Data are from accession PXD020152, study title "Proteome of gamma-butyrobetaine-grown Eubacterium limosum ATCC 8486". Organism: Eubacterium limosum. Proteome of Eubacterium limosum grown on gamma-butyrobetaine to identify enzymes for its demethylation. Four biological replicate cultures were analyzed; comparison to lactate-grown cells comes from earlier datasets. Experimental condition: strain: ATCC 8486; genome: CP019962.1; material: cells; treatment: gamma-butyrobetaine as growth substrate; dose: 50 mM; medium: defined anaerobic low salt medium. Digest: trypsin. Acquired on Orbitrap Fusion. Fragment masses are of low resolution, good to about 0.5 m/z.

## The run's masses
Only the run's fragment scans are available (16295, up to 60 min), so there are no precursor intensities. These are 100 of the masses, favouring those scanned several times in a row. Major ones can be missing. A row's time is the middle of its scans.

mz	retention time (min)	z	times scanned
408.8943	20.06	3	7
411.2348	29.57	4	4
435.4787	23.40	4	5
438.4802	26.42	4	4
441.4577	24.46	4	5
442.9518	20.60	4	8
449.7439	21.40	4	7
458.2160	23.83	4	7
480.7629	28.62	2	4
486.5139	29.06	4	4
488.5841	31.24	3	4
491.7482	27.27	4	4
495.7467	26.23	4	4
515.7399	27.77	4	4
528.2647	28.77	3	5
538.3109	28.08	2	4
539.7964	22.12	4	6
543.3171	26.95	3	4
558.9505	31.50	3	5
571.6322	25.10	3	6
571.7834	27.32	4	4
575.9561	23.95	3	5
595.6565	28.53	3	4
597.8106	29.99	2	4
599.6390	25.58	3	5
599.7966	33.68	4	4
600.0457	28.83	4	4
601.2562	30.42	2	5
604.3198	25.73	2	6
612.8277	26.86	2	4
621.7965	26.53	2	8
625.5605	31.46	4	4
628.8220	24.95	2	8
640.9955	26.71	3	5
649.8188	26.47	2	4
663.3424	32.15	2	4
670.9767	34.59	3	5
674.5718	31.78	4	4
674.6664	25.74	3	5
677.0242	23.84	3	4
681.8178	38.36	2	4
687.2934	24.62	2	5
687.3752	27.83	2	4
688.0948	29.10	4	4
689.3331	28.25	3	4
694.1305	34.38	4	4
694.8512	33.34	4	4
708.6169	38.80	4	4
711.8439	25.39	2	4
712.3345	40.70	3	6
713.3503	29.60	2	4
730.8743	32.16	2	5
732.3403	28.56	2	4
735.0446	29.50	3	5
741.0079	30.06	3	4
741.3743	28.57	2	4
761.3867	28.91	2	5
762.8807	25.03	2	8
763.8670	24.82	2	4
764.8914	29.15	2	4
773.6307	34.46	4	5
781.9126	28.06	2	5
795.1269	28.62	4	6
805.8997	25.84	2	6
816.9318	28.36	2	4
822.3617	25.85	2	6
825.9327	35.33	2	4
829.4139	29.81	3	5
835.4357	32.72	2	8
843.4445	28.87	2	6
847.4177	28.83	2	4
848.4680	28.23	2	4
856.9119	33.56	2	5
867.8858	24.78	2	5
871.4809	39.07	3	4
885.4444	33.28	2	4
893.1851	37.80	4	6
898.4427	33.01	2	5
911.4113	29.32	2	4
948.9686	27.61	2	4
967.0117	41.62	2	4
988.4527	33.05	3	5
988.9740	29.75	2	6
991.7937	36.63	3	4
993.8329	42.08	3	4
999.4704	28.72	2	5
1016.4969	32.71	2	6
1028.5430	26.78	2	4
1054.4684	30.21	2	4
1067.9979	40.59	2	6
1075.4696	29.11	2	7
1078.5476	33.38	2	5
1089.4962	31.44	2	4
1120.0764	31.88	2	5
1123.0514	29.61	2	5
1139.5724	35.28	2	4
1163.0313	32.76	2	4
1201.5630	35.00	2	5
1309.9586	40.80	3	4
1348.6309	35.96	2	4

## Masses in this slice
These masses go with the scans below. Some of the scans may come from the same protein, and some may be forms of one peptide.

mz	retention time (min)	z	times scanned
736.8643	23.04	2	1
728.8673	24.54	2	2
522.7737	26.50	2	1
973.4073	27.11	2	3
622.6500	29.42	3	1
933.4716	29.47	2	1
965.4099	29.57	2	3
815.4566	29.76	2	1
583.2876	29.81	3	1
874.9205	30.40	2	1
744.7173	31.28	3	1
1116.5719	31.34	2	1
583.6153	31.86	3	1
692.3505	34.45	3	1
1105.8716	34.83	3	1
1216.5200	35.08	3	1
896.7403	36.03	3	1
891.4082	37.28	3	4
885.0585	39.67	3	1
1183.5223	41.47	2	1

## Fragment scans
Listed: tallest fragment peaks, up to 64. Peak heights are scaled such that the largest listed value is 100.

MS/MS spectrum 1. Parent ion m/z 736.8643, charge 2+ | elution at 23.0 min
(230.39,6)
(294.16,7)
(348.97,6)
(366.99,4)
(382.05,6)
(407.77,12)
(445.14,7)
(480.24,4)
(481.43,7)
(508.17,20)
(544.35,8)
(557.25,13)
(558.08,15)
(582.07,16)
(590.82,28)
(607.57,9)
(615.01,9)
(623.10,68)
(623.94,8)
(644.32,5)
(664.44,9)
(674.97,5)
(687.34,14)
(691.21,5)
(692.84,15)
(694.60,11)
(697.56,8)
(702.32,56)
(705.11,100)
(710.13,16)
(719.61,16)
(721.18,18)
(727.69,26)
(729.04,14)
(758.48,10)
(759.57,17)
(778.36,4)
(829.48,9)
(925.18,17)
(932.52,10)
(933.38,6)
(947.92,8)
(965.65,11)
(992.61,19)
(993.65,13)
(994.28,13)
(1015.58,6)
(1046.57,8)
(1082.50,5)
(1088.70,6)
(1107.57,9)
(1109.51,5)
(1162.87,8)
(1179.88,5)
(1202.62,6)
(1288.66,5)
Peak annotations: y2 = 294.16, y4 = 508.17, y6 = 758.48, y7 = 829.48, y8 = 992.61, y9 = 1107.57, y10++ = 623.10, b4 = 481.43, b5 = 644.32, b8 = 965.65, b10 = 1179.88, y11++ or a6 = 687.34, prec-H2O++ = 727.69, y8 isotope = 993.65
Best hit: VEHDYAHITLM[Oxidation]K, probability 99%

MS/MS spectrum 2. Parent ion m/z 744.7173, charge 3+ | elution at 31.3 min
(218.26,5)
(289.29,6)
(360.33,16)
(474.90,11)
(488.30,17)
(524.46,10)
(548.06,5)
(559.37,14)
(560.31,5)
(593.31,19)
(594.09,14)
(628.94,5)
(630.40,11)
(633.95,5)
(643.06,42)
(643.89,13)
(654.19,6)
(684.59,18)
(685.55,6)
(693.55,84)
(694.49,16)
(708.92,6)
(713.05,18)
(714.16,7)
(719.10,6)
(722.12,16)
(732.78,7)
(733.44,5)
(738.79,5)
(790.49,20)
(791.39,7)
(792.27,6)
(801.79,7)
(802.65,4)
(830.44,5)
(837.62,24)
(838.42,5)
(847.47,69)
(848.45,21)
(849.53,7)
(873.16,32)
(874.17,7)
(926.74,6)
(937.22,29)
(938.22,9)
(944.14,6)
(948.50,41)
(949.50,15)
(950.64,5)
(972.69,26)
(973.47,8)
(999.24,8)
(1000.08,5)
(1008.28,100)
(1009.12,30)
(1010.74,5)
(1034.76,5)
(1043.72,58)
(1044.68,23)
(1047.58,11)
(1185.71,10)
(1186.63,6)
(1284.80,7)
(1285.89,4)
Peak annotations: y2 = 218.26, y3 = 289.29, y4 = 360.33, y5 = 488.30, y6 = 559.37, y7 = 630.40, y8 = 790.49, y9 = 847.47, y10 = 948.50, y10++ = 474.90, y11 = 1047.58, y11++ = 524.46, b10 = 1185.71, b10++ = 593.31, b11 = 1284.80, b11++ = 643.06, b12++ = 693.55, b13++ = 722.12, b15++ = 837.62, b16++ = 873.16, b17++ = 937.22, b18++ = 972.69, b19++ = 1008.28, b20++ = 1043.72, y9-NH3 = 830.44, b11-H2O++ = 633.95, b12-H2O++ = 684.59, b13-H2O++ = 713.05, b19-H2O++ = 999.24, b20-H2O++ = 1034.76, prec-H2O+++ = 738.79, y6 isotope = 560.31, y8 isotope = 791.39, y9 isotope = 848.45, y10 isotope = 949.50, b10 isotope = 1186.63, b11 isotope = 1285.89
Best hit: ELIKN[Deamidated]DVIC[Carbamidomethyl]VVTGC[Carbamidomethyl]AAQAAAK, probability 80%; alternatively another sequence or form, probability 20%

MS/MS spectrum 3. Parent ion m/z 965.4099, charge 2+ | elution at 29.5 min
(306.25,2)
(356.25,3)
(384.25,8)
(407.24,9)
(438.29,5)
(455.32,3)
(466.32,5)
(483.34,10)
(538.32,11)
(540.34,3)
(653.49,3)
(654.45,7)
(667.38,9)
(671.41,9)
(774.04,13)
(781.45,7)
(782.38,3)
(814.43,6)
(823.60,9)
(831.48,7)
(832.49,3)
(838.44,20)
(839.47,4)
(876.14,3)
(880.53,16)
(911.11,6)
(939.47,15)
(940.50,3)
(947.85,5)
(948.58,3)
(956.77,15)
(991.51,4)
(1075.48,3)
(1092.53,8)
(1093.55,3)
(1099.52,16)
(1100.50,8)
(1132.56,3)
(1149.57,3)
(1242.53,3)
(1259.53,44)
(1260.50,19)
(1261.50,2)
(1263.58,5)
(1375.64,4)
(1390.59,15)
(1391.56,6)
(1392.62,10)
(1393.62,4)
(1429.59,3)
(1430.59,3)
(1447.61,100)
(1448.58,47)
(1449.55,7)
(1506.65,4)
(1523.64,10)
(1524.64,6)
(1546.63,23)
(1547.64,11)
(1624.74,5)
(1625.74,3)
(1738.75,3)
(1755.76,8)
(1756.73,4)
Peak annotations: y2 = 306.25, y3 = 407.24, y4 = 538.32, y5 = 667.38, y6 = 781.45, y7 = 838.44, y8 = 939.47, y9 = 1099.52, y10 = 1259.53, y11 = 1390.59, y12 = 1447.61, y13 = 1546.63, y13++ = 774.04, y14++ = 823.60, y15++ = 880.53, b4 = 384.25, b5 = 483.34, b6 = 540.34, b7 = 671.41, b8 = 831.48, b9 = 991.51, b10 = 1092.53, b11 = 1149.57, b12 = 1263.58, b13 = 1392.62, b14 = 1523.64, b15 = 1624.74, b16 = 1755.76, y10-NH3 = 1242.53, y12-H2O = 1429.59, y12-NH3 = 1430.59, b5-NH3 = 466.32, b7-H2O = 653.49, b7-NH3 = 654.45, b8-NH3 = 814.43, b10-NH3 = 1075.48, b11-NH3 = 1132.56, b13-NH3 = 1375.64, b14-NH3 = 1506.65, b16-NH3 = 1738.75, a4 = 356.25, a5 = 455.32, prec-H2O++ = 956.77, y6 isotope = 782.38, b8 isotope = 832.49, y7 isotope = 839.47, y8 isotope = 940.50, b10 isotope = 1093.55, y9 isotope = 1100.50, y10 isotope = 1260.50, y11 isotope = 1391.56, b13 isotope = 1393.62, y12 isotope = 1448.58, b14 isotope = 1524.64, y13 isotope = 1547.64, b15 isotope = 1625.74, b16 isotope = 1756.73
Best hit: GINVVGMC[Carbamidomethyl]C[Carbamidomethyl]TGNEMTMR, probability 99%

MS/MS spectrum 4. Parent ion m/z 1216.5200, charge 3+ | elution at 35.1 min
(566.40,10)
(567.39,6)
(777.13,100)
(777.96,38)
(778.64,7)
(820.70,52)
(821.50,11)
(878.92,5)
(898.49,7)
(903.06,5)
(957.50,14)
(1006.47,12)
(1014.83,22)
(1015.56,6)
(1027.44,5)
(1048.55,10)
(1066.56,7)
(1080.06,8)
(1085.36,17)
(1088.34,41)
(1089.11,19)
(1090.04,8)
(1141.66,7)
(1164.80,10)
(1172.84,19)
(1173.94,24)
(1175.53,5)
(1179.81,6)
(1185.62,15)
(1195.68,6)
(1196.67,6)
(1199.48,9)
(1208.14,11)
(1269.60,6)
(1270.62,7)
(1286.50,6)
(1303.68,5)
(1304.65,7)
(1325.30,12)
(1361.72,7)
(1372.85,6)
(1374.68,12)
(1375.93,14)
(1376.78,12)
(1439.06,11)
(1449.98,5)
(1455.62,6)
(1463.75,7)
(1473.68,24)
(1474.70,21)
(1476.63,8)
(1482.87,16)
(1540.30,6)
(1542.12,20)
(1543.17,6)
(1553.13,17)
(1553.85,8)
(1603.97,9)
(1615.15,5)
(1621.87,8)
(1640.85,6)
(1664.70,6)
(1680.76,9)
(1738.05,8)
Peak annotations: y4 = 566.40, y7 = 898.49, y9 = 1141.66, y10 = 1269.60, y13++ = 777.13, y14++ = 820.70, y17++ = 1014.83, y18++ = 1088.34, y20++ = 1172.84, y25++ = 1439.06, b12 = 1303.68, b14 = 1473.68, b19++ = 1048.55, b25++ = 1375.93, b28++ = 1542.12, y14-H2O = 1621.87, b12-NH3 = 1286.50, b14 isotope = 1474.70
Best hit: QAQDQNSETDDAGIFDC[Carbamidomethyl]LSPGEQDQFNAYLDR, probability 90%

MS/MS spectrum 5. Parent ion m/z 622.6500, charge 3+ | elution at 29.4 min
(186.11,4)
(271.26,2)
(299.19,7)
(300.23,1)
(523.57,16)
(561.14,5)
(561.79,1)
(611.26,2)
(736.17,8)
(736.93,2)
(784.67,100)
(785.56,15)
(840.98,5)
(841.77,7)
Peak annotations: y13++ = 736.17, y14++ = 784.67, y14+++ = 523.57, y15++ = 840.98, y15+++ = 561.14, b2 = 186.11, b3 = 299.19
Best hit: ANIPPVLHMGSC[Carbamidomethyl]VDISR, probability 60%; alternatively another sequence or form, probability 40%

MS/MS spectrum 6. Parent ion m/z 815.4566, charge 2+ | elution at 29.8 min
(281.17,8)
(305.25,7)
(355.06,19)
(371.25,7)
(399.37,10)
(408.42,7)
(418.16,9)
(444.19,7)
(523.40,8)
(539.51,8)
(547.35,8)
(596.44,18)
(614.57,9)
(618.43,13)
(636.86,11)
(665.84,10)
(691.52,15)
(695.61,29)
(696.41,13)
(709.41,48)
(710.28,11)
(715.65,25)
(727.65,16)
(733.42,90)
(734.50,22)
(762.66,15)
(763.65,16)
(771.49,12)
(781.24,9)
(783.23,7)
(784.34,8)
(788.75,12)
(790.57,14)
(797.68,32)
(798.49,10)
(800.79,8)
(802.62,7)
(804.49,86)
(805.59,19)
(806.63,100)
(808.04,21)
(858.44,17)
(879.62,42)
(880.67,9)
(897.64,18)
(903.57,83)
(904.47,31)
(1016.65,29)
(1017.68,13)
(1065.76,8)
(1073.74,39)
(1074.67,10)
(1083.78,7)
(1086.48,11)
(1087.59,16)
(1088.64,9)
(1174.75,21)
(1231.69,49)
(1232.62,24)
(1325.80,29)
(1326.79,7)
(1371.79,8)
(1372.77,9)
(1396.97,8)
Peak annotations: no assignments
Best hit: unidentified

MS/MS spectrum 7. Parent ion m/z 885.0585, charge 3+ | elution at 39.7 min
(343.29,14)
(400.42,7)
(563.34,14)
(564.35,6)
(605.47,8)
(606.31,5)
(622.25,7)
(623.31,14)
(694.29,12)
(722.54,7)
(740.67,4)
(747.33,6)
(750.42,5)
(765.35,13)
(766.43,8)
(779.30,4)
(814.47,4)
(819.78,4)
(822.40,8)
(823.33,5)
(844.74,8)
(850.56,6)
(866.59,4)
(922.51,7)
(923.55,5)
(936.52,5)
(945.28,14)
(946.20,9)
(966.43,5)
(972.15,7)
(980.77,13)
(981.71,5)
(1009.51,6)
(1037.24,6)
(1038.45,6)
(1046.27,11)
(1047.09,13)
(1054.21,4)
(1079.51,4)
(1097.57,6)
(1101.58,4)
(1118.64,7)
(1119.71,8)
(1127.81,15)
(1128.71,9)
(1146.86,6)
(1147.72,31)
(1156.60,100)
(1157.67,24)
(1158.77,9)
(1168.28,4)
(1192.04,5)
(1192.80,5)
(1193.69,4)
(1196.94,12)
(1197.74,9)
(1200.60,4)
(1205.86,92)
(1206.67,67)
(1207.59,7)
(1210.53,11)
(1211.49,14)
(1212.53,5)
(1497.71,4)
Peak annotations: y3 = 343.29, y4 = 400.42, y5 = 563.34, y8 = 922.51, y9 = 1009.51, y10 = 1156.60, y13++ = 722.54, y18++ = 945.28, b7 = 765.35, b8 = 822.40, b10 = 966.43, b11 = 1097.57, b12 = 1210.53, b15 = 1497.71, b17++ = 866.59, b19++ = 980.77, b20++ = 1046.27, b21++ = 1127.81, b23++ = 1205.86, b7-H2O = 747.33, b11-H2O = 1079.51, b21-H2O++ = 1118.64, y6 or y12++ = 694.29, y5 isotope = 564.35, b7 isotope = 766.43, b8 isotope = 823.33, y8 isotope = 923.55, y10 isotope = 1157.67
Best hit: TSMSDGWGGSMIGTEFSDIMYGVPK, probability 99%

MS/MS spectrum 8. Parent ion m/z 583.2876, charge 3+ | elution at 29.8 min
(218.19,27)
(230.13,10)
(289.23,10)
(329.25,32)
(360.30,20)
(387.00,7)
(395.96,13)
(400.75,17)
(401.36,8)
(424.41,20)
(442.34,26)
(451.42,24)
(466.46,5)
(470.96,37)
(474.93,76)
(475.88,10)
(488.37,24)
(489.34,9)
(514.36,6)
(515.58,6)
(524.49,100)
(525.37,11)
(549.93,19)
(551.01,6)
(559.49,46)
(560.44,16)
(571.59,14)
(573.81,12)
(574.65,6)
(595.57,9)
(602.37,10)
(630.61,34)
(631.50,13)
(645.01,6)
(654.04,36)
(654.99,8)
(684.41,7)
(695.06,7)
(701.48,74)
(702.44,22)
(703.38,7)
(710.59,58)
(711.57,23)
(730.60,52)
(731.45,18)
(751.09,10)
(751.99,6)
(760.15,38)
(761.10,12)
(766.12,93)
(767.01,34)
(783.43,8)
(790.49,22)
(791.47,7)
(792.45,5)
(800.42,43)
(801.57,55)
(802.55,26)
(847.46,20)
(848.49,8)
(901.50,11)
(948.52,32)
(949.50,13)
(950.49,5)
Peak annotations: y2 = 218.19, y3 = 289.23, y4 = 360.30, y5 = 488.37, y6 = 559.49, y8 = 790.49, y8++ = 395.96, y9 = 847.46, y10 = 948.52, y10++ = 474.93, y11++ = 524.49, y12++ = 573.81, y13++ = 654.04, y14++ = 710.59, y15++ = 760.15, b2 = 230.13, b3 = 329.25, b4 = 442.34, b5 = 602.37, b6 = 701.48, b7 = 800.42, b8 = 901.50, b8++ = 451.42, b11++ = 595.57, b13++ = 695.06, b14++ = 730.60, b15++ = 766.12, b16++ = 801.57, y13-H2O++ = 645.01, y15-H2O++ = 751.09, b6-NH3 = 684.41, b7-NH3 = 783.43, b9-H2O++ = 470.96, y9++ or b4-H2O = 424.41, y7 or b12++ = 630.61, y5 isotope = 489.34, y6 isotope = 560.44, b6 isotope = 702.44, y8 isotope = 791.47, y9 isotope = 848.49, y10 isotope = 949.50
Best hit: NDVIC[Carbamidomethyl]VVTGC[Carbamidomethyl]AAQAAAK, probability 99%

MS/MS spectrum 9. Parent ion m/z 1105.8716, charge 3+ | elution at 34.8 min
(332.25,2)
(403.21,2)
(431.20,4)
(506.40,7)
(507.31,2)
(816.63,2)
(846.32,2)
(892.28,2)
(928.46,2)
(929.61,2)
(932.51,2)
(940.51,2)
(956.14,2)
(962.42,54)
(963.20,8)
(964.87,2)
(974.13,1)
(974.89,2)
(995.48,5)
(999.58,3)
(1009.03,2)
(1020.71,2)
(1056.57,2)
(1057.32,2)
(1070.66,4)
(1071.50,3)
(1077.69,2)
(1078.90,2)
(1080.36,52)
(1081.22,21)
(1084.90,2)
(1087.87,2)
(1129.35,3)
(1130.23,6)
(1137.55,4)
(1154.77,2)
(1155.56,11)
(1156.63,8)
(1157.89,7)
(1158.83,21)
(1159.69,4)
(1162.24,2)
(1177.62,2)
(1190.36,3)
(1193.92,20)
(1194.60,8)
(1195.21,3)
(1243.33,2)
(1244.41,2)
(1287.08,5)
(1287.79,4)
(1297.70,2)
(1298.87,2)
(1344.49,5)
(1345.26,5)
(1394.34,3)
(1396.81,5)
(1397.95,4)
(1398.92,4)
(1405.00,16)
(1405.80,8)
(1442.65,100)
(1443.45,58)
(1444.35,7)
Peak annotations: no assignments
Best hit: not identified

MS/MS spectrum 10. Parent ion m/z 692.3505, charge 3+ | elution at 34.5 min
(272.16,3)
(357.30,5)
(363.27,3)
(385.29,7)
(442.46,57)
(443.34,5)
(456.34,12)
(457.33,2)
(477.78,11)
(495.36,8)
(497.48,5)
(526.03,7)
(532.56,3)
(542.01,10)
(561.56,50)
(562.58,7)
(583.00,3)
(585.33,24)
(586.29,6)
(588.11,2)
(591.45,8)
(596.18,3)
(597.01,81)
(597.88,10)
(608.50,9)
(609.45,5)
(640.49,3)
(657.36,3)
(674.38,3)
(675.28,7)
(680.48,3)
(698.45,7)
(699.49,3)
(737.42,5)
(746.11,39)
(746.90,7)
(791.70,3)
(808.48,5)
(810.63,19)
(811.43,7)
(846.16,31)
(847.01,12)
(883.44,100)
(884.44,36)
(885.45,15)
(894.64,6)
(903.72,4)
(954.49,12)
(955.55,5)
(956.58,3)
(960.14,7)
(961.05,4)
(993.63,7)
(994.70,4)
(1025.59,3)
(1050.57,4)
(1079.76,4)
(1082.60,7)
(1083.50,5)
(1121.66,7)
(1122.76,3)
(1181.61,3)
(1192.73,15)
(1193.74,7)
Peak annotations: y3 = 363.27, y5 = 657.36, y7 = 883.44, y7++ = 442.46, y8 = 954.49, y8++ = 477.78, y9 = 1025.59, y10 = 1082.60, y10++ = 542.01, y11 = 1181.61, y11++ = 591.45, y14++ = 746.11, y15++ = 810.63, y16++ = 846.16, y18++ = 960.14, b3 = 272.16, b4 = 385.29, b5 = 456.34, b6 = 585.33, b7 = 698.45, b9 = 894.64, b10 = 993.63, b10++ = 497.48, b11 = 1050.57, b11++ = 526.03, b12 = 1121.66, b12++ = 561.56, b13 = 1192.73, b13++ = 597.01, a4 = 357.30, b5 isotope = 457.33, b6 isotope = 586.29, b7 isotope = 699.49, y7 isotope = 884.44, y8 isotope = 955.55, b10 isotope = 994.70, y10 isotope = 1083.50, b12 isotope = 1122.76, b13 isotope = 1193.74
Best hit: GVDIAELPVVGAAPEYMSEK, probability 99%

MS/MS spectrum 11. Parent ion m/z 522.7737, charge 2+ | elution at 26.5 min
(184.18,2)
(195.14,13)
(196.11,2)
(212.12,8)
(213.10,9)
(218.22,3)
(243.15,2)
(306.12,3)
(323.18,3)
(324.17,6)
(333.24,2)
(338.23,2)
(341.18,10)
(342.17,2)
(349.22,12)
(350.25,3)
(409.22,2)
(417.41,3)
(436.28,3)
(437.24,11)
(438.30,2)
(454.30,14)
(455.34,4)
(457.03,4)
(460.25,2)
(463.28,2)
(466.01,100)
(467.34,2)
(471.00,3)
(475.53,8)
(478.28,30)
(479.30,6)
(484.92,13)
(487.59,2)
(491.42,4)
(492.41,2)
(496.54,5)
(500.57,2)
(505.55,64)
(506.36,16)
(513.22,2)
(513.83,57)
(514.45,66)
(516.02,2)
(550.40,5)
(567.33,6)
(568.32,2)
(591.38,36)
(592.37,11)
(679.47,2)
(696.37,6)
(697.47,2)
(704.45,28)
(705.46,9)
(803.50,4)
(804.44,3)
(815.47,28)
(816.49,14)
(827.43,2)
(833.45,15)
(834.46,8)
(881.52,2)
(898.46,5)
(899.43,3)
Peak annotations: y2 = 218.22, y3 = 349.22, y4 = 478.28, y5 = 591.38, y6 = 704.45, y7 = 833.45, y7++ = 417.41, y8++ = 466.01, b2 = 212.12, b3 = 341.18, b4 = 454.30, b5 = 567.33, b6 = 696.37, b7 = 827.43, b8 = 898.46, y4-H2O = 460.25, y7-H2O = 815.47, b2-NH3 = 195.14, b3-H2O = 323.18, b3-NH3 = 324.17, b4-H2O = 436.28, b4-NH3 = 437.24, b5-NH3 = 550.40, a2 = 184.18, prec-H2O++ = 513.83, y3 isotope = 350.25, b4-NH3 isotope = 438.30, b4 isotope = 455.34, y4 isotope = 479.30, b5 isotope = 568.32, y5 isotope = 592.37, b6 isotope = 697.47, y6 isotope = 705.46, y7 isotope = 834.46, b8 isotope = 899.43
Best hit: NPELIEMAK, probability 99%

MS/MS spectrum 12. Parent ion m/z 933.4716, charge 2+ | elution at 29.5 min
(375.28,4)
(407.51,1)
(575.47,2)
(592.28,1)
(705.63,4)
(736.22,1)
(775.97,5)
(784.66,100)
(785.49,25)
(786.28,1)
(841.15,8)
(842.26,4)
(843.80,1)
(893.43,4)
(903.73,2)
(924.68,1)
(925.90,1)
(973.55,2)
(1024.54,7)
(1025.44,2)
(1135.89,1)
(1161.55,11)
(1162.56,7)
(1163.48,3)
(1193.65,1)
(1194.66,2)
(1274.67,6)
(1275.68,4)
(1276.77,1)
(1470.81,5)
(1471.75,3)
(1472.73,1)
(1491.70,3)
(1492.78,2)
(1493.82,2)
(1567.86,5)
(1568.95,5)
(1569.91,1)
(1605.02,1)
Peak annotations: y3 = 375.28, y8 = 893.43, y9 = 1024.54, y10 = 1161.55, y11 = 1274.67, y13 = 1470.81, y14 = 1567.86, y14++ = 784.66, y15++ = 841.15, b7 = 705.63, b9 = 973.55, b14 = 1491.70, y9 isotope = 1025.44, y10 isotope = 1162.56, y11 isotope = 1275.68, y13 isotope = 1471.75, b14 isotope = 1492.78, y14 isotope = 1568.95
Best hit: ANIPPVLHMGSC[Carbamidomethyl]VDISR, probability 99%

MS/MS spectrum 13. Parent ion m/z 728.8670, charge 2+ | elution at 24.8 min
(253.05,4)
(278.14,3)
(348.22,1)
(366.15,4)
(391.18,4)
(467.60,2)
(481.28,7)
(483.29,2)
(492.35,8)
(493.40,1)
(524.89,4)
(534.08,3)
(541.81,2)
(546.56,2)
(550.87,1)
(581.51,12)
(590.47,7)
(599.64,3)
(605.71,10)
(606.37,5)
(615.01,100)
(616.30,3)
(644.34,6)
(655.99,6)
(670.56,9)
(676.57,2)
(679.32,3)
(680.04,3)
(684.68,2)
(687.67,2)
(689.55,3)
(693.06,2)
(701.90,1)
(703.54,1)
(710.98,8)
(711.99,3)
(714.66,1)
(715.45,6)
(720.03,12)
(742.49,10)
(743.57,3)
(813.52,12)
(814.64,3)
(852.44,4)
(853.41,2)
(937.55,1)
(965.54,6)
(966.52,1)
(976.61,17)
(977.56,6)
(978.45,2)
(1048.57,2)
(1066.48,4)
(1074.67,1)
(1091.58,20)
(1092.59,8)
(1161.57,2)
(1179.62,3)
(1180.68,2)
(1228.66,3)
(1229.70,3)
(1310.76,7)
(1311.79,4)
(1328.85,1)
Relative to scan 1, the neutral mass is about 15.99 Da lighter. Shared peaks include that scan's b4, b5, b8 and b10. Shifted by that mass: scan 1's y2 to 278.14, y4 to 492.35, y6 to 742.49, y7 to 813.52, y8 to 976.61.
Peak annotations: y2 = 278.14, y3 = 391.18, y4 = 492.35, y6 = 742.49, y7 = 813.52, y8 = 976.61, y9 = 1091.58, y10 = 1228.66, y10++ = 615.01, y11++ = 679.32, b3 = 366.15, b4 = 481.28, b5 = 644.34, b6 = 715.45, b7 = 852.44, b8 = 965.54, b9 = 1066.48, b10 = 1179.62, b11 = 1310.76, y11-H2O++ = 670.56, b3-H2O = 348.22, b9-H2O = 1048.57, b10-H2O++ = 581.51, a5 = 616.30, prec-H2O++ = 720.03, y4 isotope = 493.40, y6 isotope = 743.57, y7 isotope = 814.64, b7 isotope = 853.41, b8 isotope = 966.52, y8 isotope = 977.56, y9 isotope = 1092.59, b10 isotope = 1180.68, b11 isotope = 1311.79
Best hit: VEHDYAHITLMK, probability 99%

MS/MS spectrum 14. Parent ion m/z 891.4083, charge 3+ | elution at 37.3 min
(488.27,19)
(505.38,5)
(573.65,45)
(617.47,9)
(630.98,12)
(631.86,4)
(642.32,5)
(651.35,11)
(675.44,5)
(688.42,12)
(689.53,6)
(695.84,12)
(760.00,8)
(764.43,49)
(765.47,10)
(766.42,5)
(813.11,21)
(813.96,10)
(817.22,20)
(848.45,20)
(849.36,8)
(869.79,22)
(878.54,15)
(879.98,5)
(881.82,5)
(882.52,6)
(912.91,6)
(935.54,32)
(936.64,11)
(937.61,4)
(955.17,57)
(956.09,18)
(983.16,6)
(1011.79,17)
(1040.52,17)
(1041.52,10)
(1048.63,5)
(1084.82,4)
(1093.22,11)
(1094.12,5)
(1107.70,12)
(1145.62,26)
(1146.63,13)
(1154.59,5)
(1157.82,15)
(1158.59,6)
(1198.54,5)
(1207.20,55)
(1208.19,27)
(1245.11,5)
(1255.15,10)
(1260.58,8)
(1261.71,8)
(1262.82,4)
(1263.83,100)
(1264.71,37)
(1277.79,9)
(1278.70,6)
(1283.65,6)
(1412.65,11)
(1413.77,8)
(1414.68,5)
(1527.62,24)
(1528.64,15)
Peak annotations: y5 = 617.47, y6 = 688.42, y7 = 848.45, y8 = 935.54, y9 = 1048.63, y10 = 1145.62, y10++ = 573.65, y11 = 1260.58, y11++ = 630.98, y13++ = 760.00, y14++ = 817.22, y16++ = 955.17, y17++ = 1011.79, b6 = 651.35, b9 = 1040.52, b10 = 1154.59, b11 = 1283.65, b11++ = 642.32, b12 = 1412.65, b13 = 1527.62, b14++ = 813.11, b15++ = 869.79, b16++ = 912.91, b20++ = 1157.82, b21++ = 1207.20, b22++ = 1263.83, b5 or y4 = 488.27, b7 or b13++ = 764.43, y18++ or b19++ = 1093.22, y6 isotope = 689.53, y7 isotope = 849.36, y8 isotope = 936.64, b9 isotope = 1041.52, y10 isotope = 1146.63, y11 isotope = 1261.71, b12 isotope = 1413.77, b13 isotope = 1528.64
Best hit: IAGDMYIEFNEEDPLSC[Carbamidomethyl]AEEVIK, probability 99%

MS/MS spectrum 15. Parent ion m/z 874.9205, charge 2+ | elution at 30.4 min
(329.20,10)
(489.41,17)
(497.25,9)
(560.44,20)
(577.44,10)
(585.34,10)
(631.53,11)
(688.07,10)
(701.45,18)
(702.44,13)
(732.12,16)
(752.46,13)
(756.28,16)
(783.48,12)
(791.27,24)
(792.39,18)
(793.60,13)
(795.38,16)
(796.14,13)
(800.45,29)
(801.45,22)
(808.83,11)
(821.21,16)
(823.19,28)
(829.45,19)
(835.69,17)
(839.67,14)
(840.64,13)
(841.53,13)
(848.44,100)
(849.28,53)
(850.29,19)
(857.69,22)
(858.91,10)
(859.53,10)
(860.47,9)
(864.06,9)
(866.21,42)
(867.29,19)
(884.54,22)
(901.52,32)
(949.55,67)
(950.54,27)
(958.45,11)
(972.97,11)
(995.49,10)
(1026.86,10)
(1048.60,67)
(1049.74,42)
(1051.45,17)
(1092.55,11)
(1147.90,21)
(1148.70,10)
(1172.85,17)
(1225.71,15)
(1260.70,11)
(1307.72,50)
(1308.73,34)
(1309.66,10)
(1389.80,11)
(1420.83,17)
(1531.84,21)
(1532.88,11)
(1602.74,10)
Against scan 8, the neutral mass is about 0.99 Da heavier. Recurring here: that scan's b3, b6, b7 and b8.
Peak annotations: y5 = 489.41, y6 = 560.44, y7 = 631.53, y9 = 848.44, y10 = 949.55, y11 = 1048.60, y13 = 1307.72, y14 = 1420.83, b3 = 329.20, b6 = 701.45, b7 = 800.45, b8 = 901.52, b9 = 958.45, b12 = 1260.70, b13 = 1389.80, b15 = 1531.84, b16 = 1602.74, b5-NH3 = 585.34, b7-NH3 = 783.48, b8-NH3 = 884.54, prec-H2O++ = 866.21, y9 isotope = 849.28, y10 isotope = 950.54, y11 isotope = 1049.74, y13 isotope = 1308.73, b15 isotope = 1532.88
Best hit: NDVIC[Carbamidomethyl]VVTGC[Carbamidomethyl]AAQ[Deamidated]AAAK, probability 98%

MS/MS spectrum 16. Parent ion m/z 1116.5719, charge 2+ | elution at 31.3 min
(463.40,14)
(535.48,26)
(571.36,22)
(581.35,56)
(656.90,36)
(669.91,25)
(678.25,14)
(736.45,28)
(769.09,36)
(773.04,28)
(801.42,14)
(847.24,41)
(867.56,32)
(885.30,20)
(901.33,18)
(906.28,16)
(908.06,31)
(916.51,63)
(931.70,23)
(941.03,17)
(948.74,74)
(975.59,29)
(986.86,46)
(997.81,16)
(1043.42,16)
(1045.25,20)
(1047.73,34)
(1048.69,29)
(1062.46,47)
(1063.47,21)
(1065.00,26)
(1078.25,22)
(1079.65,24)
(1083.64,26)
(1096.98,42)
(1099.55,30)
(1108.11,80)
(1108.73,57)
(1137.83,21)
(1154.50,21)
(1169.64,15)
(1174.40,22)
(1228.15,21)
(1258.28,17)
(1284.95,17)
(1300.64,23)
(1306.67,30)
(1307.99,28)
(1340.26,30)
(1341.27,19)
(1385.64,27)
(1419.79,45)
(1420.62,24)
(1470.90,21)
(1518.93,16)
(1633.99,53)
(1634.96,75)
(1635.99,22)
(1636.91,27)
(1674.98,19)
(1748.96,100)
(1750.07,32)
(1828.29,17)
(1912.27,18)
Relative to scan 8, this peptide measures about 484.29 Da heavier. Recurring here: scan 8's y9 and y10. Shifted by that mass: that scan's b7 to 1284.95 (b11 here), b8 to 1385.64 (b12 here).
Peak annotations: y9 = 847.24, y10 = 948.74, y11 = 1047.73, y13 = 1306.67, y14 = 1419.79, y15 = 1518.93, y16 = 1633.99, y17 = 1748.96, b11 = 1284.95, b12 = 1385.64, b5-H2O = 581.35, a5 = 571.36, y14 isotope = 1420.62, y17 isotope = 1750.07
Best hit: ELIKN[Deamidated]DVIC[Carbamidomethyl]VVTGC[Carbamidomethyl]AAQAAAK, probability 95%

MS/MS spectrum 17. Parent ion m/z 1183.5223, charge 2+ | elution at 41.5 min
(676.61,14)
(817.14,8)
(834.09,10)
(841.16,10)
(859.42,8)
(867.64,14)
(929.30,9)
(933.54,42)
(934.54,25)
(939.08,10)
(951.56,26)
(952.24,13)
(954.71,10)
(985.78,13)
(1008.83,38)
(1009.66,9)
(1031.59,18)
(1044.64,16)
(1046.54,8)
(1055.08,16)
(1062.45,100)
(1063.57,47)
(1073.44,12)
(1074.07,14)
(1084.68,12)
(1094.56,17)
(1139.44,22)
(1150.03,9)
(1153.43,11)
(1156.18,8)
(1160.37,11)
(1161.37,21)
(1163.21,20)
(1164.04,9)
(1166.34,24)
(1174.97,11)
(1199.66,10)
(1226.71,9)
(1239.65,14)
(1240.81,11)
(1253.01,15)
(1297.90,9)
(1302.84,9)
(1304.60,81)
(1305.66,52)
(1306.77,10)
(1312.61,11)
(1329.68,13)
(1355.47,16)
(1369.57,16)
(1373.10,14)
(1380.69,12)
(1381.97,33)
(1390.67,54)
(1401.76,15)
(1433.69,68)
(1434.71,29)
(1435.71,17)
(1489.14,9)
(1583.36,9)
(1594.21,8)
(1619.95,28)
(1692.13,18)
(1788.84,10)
Peak annotations: y9 = 1094.56, y11 = 1304.60, y12 = 1433.69, y13 = 1619.95, b8 = 933.54, b9 = 1062.45, b12 = 1401.76, b15 = 1788.84, b9-H2O = 1044.64, b8 isotope = 934.54, b9 isotope = 1063.57, y11 isotope = 1305.66, y12 isotope = 1434.71
Best hit: EVDFGQAWEPLEEEELLMDS, probability 90%

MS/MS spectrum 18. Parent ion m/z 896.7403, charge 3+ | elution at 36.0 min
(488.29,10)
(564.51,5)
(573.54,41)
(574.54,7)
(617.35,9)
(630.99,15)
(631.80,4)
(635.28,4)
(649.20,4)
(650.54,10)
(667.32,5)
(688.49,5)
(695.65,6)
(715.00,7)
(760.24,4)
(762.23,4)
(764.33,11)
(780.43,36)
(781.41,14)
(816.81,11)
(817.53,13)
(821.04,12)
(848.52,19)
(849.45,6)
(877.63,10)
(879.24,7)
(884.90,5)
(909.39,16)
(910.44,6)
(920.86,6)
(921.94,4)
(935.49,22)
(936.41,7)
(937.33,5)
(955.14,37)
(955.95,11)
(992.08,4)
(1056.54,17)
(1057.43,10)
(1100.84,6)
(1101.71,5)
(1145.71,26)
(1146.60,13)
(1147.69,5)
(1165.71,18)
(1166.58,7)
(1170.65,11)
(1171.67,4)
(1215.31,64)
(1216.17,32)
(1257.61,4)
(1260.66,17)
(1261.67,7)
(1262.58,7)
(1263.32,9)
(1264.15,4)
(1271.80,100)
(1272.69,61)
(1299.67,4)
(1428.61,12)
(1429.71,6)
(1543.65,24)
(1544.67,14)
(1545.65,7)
Against scan 14, the neutral mass is about 16.00 Da heavier. Recurring here: scan 14's y7, y8, y10, y10++, y11, y11++, y14++ and y16++. Shifted by that mass, divided by the ion's charge: that scan's b6 to 667.32, b9 to 1056.54, b10 to 1170.65, b11 to 1299.67, b11++ to 650.54.
Peak annotations: y4 = 488.29, y5 = 617.35, y6 = 688.49, y7 = 848.52, y8 = 935.49, y10 = 1145.71, y10++ = 573.54, y11 = 1260.66, y11++ = 630.99, y12++ = 695.65, y14++ = 816.81, y16++ = 955.14, b6 = 667.32, b7 = 780.43, b8 = 909.39, b9 = 1056.54, b10 = 1170.65, b11 = 1299.67, b11++ = 650.54, b12 = 1428.61, b12++ = 715.00, b13 = 1543.65, b14++ = 821.04, b15++ = 877.63, b16++ = 920.86, b20++ = 1165.71, b21++ = 1215.31, b22++ = 1271.80, b17-H2O++ = 992.08, b7 isotope = 781.41, y7 isotope = 849.45, b8 isotope = 910.44, y8 isotope = 936.41, b9 isotope = 1057.43, y10 isotope = 1146.60, b10 isotope = 1171.67, y11 isotope = 1261.67, b12 isotope = 1429.71, b13 isotope = 1544.67
Best hit: IAGDM[Oxidation]YIEFNEEDPLSC[Carbamidomethyl]AEEVIK, probability 99%

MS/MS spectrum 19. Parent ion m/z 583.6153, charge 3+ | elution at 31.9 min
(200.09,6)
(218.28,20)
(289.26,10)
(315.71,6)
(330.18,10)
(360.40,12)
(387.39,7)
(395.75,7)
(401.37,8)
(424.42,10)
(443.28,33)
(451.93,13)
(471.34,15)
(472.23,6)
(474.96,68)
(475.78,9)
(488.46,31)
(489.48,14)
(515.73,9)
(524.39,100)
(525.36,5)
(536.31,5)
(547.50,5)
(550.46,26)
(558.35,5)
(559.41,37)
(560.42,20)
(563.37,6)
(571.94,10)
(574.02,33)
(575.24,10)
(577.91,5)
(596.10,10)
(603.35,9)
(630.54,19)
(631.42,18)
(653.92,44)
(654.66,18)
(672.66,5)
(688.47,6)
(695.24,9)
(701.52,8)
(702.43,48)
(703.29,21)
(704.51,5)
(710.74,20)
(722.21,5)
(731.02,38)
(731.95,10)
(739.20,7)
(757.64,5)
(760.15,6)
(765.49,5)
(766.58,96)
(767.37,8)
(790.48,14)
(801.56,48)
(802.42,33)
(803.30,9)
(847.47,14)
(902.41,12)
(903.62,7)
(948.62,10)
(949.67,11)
Against scan 8, the neutral mass is about 0.98 Da heavier. Shared peaks include scan 8's y9, y10, y10++, y11++, y12++, y13++, y14++ and y15++.
Peak annotations: y2 = 218.28, y3 = 289.26, y4 = 360.40, y5 = 488.46, y6 = 559.41, y7 = 630.54, y7++ = 315.71, y8 = 790.48, y8++ = 395.75, y9 = 847.47, y9++ = 424.42, y10 = 948.62, y10++ = 474.96, y11++ = 524.39, y12++ = 574.02, y13++ = 653.92, y14++ = 710.74, y15++ = 760.15, b3 = 330.18, b4 = 443.28, b5 = 603.35, b6 = 702.43, b7 = 801.56, b8 = 902.41, b8++ = 451.93, b11++ = 596.10, b14++ = 731.02, b15++ = 766.58, y14-H2O++ = 701.52, b15-H2O++ = 757.64, y5-NH3 or b9-H2O++ = 471.34, b6 isotope = 703.29
Best hit: N[Deamidated]DVIC[Carbamidomethyl]VVTGC[Carbamidomethyl]AAQAAAK, probability 95%

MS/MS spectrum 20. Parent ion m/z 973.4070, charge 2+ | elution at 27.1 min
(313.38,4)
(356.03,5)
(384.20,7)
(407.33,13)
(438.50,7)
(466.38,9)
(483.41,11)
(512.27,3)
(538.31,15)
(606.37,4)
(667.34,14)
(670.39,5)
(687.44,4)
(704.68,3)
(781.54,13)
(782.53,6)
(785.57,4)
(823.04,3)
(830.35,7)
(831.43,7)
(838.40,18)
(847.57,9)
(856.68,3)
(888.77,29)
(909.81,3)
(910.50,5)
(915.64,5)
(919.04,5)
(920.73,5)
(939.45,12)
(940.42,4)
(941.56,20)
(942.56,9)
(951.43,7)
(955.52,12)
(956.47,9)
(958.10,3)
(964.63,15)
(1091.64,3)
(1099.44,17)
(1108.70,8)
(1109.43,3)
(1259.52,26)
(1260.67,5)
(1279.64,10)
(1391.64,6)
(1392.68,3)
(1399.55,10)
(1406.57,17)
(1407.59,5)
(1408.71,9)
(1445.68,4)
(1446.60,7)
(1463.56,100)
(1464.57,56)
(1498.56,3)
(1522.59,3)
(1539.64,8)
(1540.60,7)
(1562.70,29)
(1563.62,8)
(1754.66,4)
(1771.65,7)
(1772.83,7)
Relative to scan 3, this peptide measures about 15.99 Da heavier. The peaks in common include that scan's y3, y4, y5, y6, y7, y8, y9 and y10. Moved by the same mass: that scan's b7 to 687.44, b8 to 847.57, b10 to 1108.70, b12 to 1279.64, b13 to 1408.71.
Peak annotations: y3 = 407.33, y4 = 538.31, y5 = 667.34, y6 = 781.54, y7 = 838.40, y8 = 939.45, y9 = 1099.44, y10 = 1259.52, y11 = 1406.57, y12 = 1463.56, y13 = 1562.70, y14++ = 831.43, y15++ = 888.77, b4 = 384.20, b5 = 483.41, b7 = 687.44, b8 = 847.57, b10 = 1108.70, b12 = 1279.64, b13 = 1408.71, b14 = 1539.64, b16 = 1771.65, y12-H2O = 1445.68, y12-NH3 = 1446.60, b5-NH3 = 466.38, b7-NH3 = 670.39, b8-NH3 = 830.35, b10-NH3 = 1091.64, b13-NH3 = 1391.64, b14-NH3 = 1522.59, b16-NH3 = 1754.66, prec-H2O++ = 964.63, y6 isotope = 782.53, y8 isotope = 940.42, y10 isotope = 1260.67, b13-NH3 isotope = 1392.68, y11 isotope = 1407.59, y12 isotope = 1464.57, b14 isotope = 1540.60, y13 isotope = 1563.62, b16 isotope = 1772.83
Best hit: GINVVGM[Oxidation]C[Carbamidomethyl]C[Carbamidomethyl]TGNEMTMR, probability 99%

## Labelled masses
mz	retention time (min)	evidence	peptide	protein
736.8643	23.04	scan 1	VEHDYAHITLM[Oxidation]K	cooS
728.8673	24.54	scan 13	VEHDYAHITLMK	cooS
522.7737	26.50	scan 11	NPELIEMAK	cooS
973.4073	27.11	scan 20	GINVVGM[Oxidation]C[Carbamidomethyl]C[Carbamidomethyl]TGNEMTMR	cooS
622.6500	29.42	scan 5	ANIPPVLHMGSC[Carbamidomethyl]VDISR (uncertain)	cooS, if the peptide is right
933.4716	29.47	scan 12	ANIPPVLHMGSC[Carbamidomethyl]VDISR	cooS
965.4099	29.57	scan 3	GINVVGMC[Carbamidomethyl]C[Carbamidomethyl]TGNEMTMR	cooS
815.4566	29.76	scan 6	no label	-
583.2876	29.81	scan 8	NDVIC[Carbamidomethyl]VVTGC[Carbamidomethyl]AAQAAAK	cooS
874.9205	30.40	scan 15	NDVIC[Carbamidomethyl]VVTGC[Carbamidomethyl]AAQ[Deamidated]AAAK	cooS
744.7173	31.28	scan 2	ELIKN[Deamidated]DVIC[Carbamidomethyl]VVTGC[Carbamidomethyl]AAQAAAK (uncertain)	cooS, if the peptide is right
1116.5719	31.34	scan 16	ELIKN[Deamidated]DVIC[Carbamidomethyl]VVTGC[Carbamidomethyl]AAQAAAK	cooS
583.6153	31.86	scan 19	N[Deamidated]DVIC[Carbamidomethyl]VVTGC[Carbamidomethyl]AAQAAAK	cooS
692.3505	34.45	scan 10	GVDIAELPVVGAAPEYMSEK	cooS
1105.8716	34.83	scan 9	no label	-
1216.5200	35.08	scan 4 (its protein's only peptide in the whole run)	QAQDQNSETDDAGIFDC[Carbamidomethyl]LSPGEQDQFNAYLDR	Transcriptional regulator (A0AAC9QW40) (rests on one peptide)
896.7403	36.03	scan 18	IAGDM[Oxidation]YIEFNEEDPLSC[Carbamidomethyl]AEEVIK	cooS
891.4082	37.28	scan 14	IAGDMYIEFNEEDPLSC[Carbamidomethyl]AEEVIK	cooS
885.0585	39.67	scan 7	TSMSDGWGGSMIGTEFSDIMYGVPK	cooS
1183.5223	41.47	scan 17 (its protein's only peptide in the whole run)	EVDFGQAWEPLEEEELLMDS	Chromosome partitioning protein ParB (A0AAC9QWC8) (rests on one peptide)

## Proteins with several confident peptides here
- Scans 1, 3, 7, 8, 10, 11, 12, 13, 14, 15, 16, 18, 19 and 20: 9 peptides of Carbon monoxide dehydrogenase (cooS, A0AAC9W304). These scans cover residues 213-237, 274-282, 288-304, 359-381, 457-489, 512-528 and 541-560 of its 631 residues. Scans 2 and 5 may belong here too.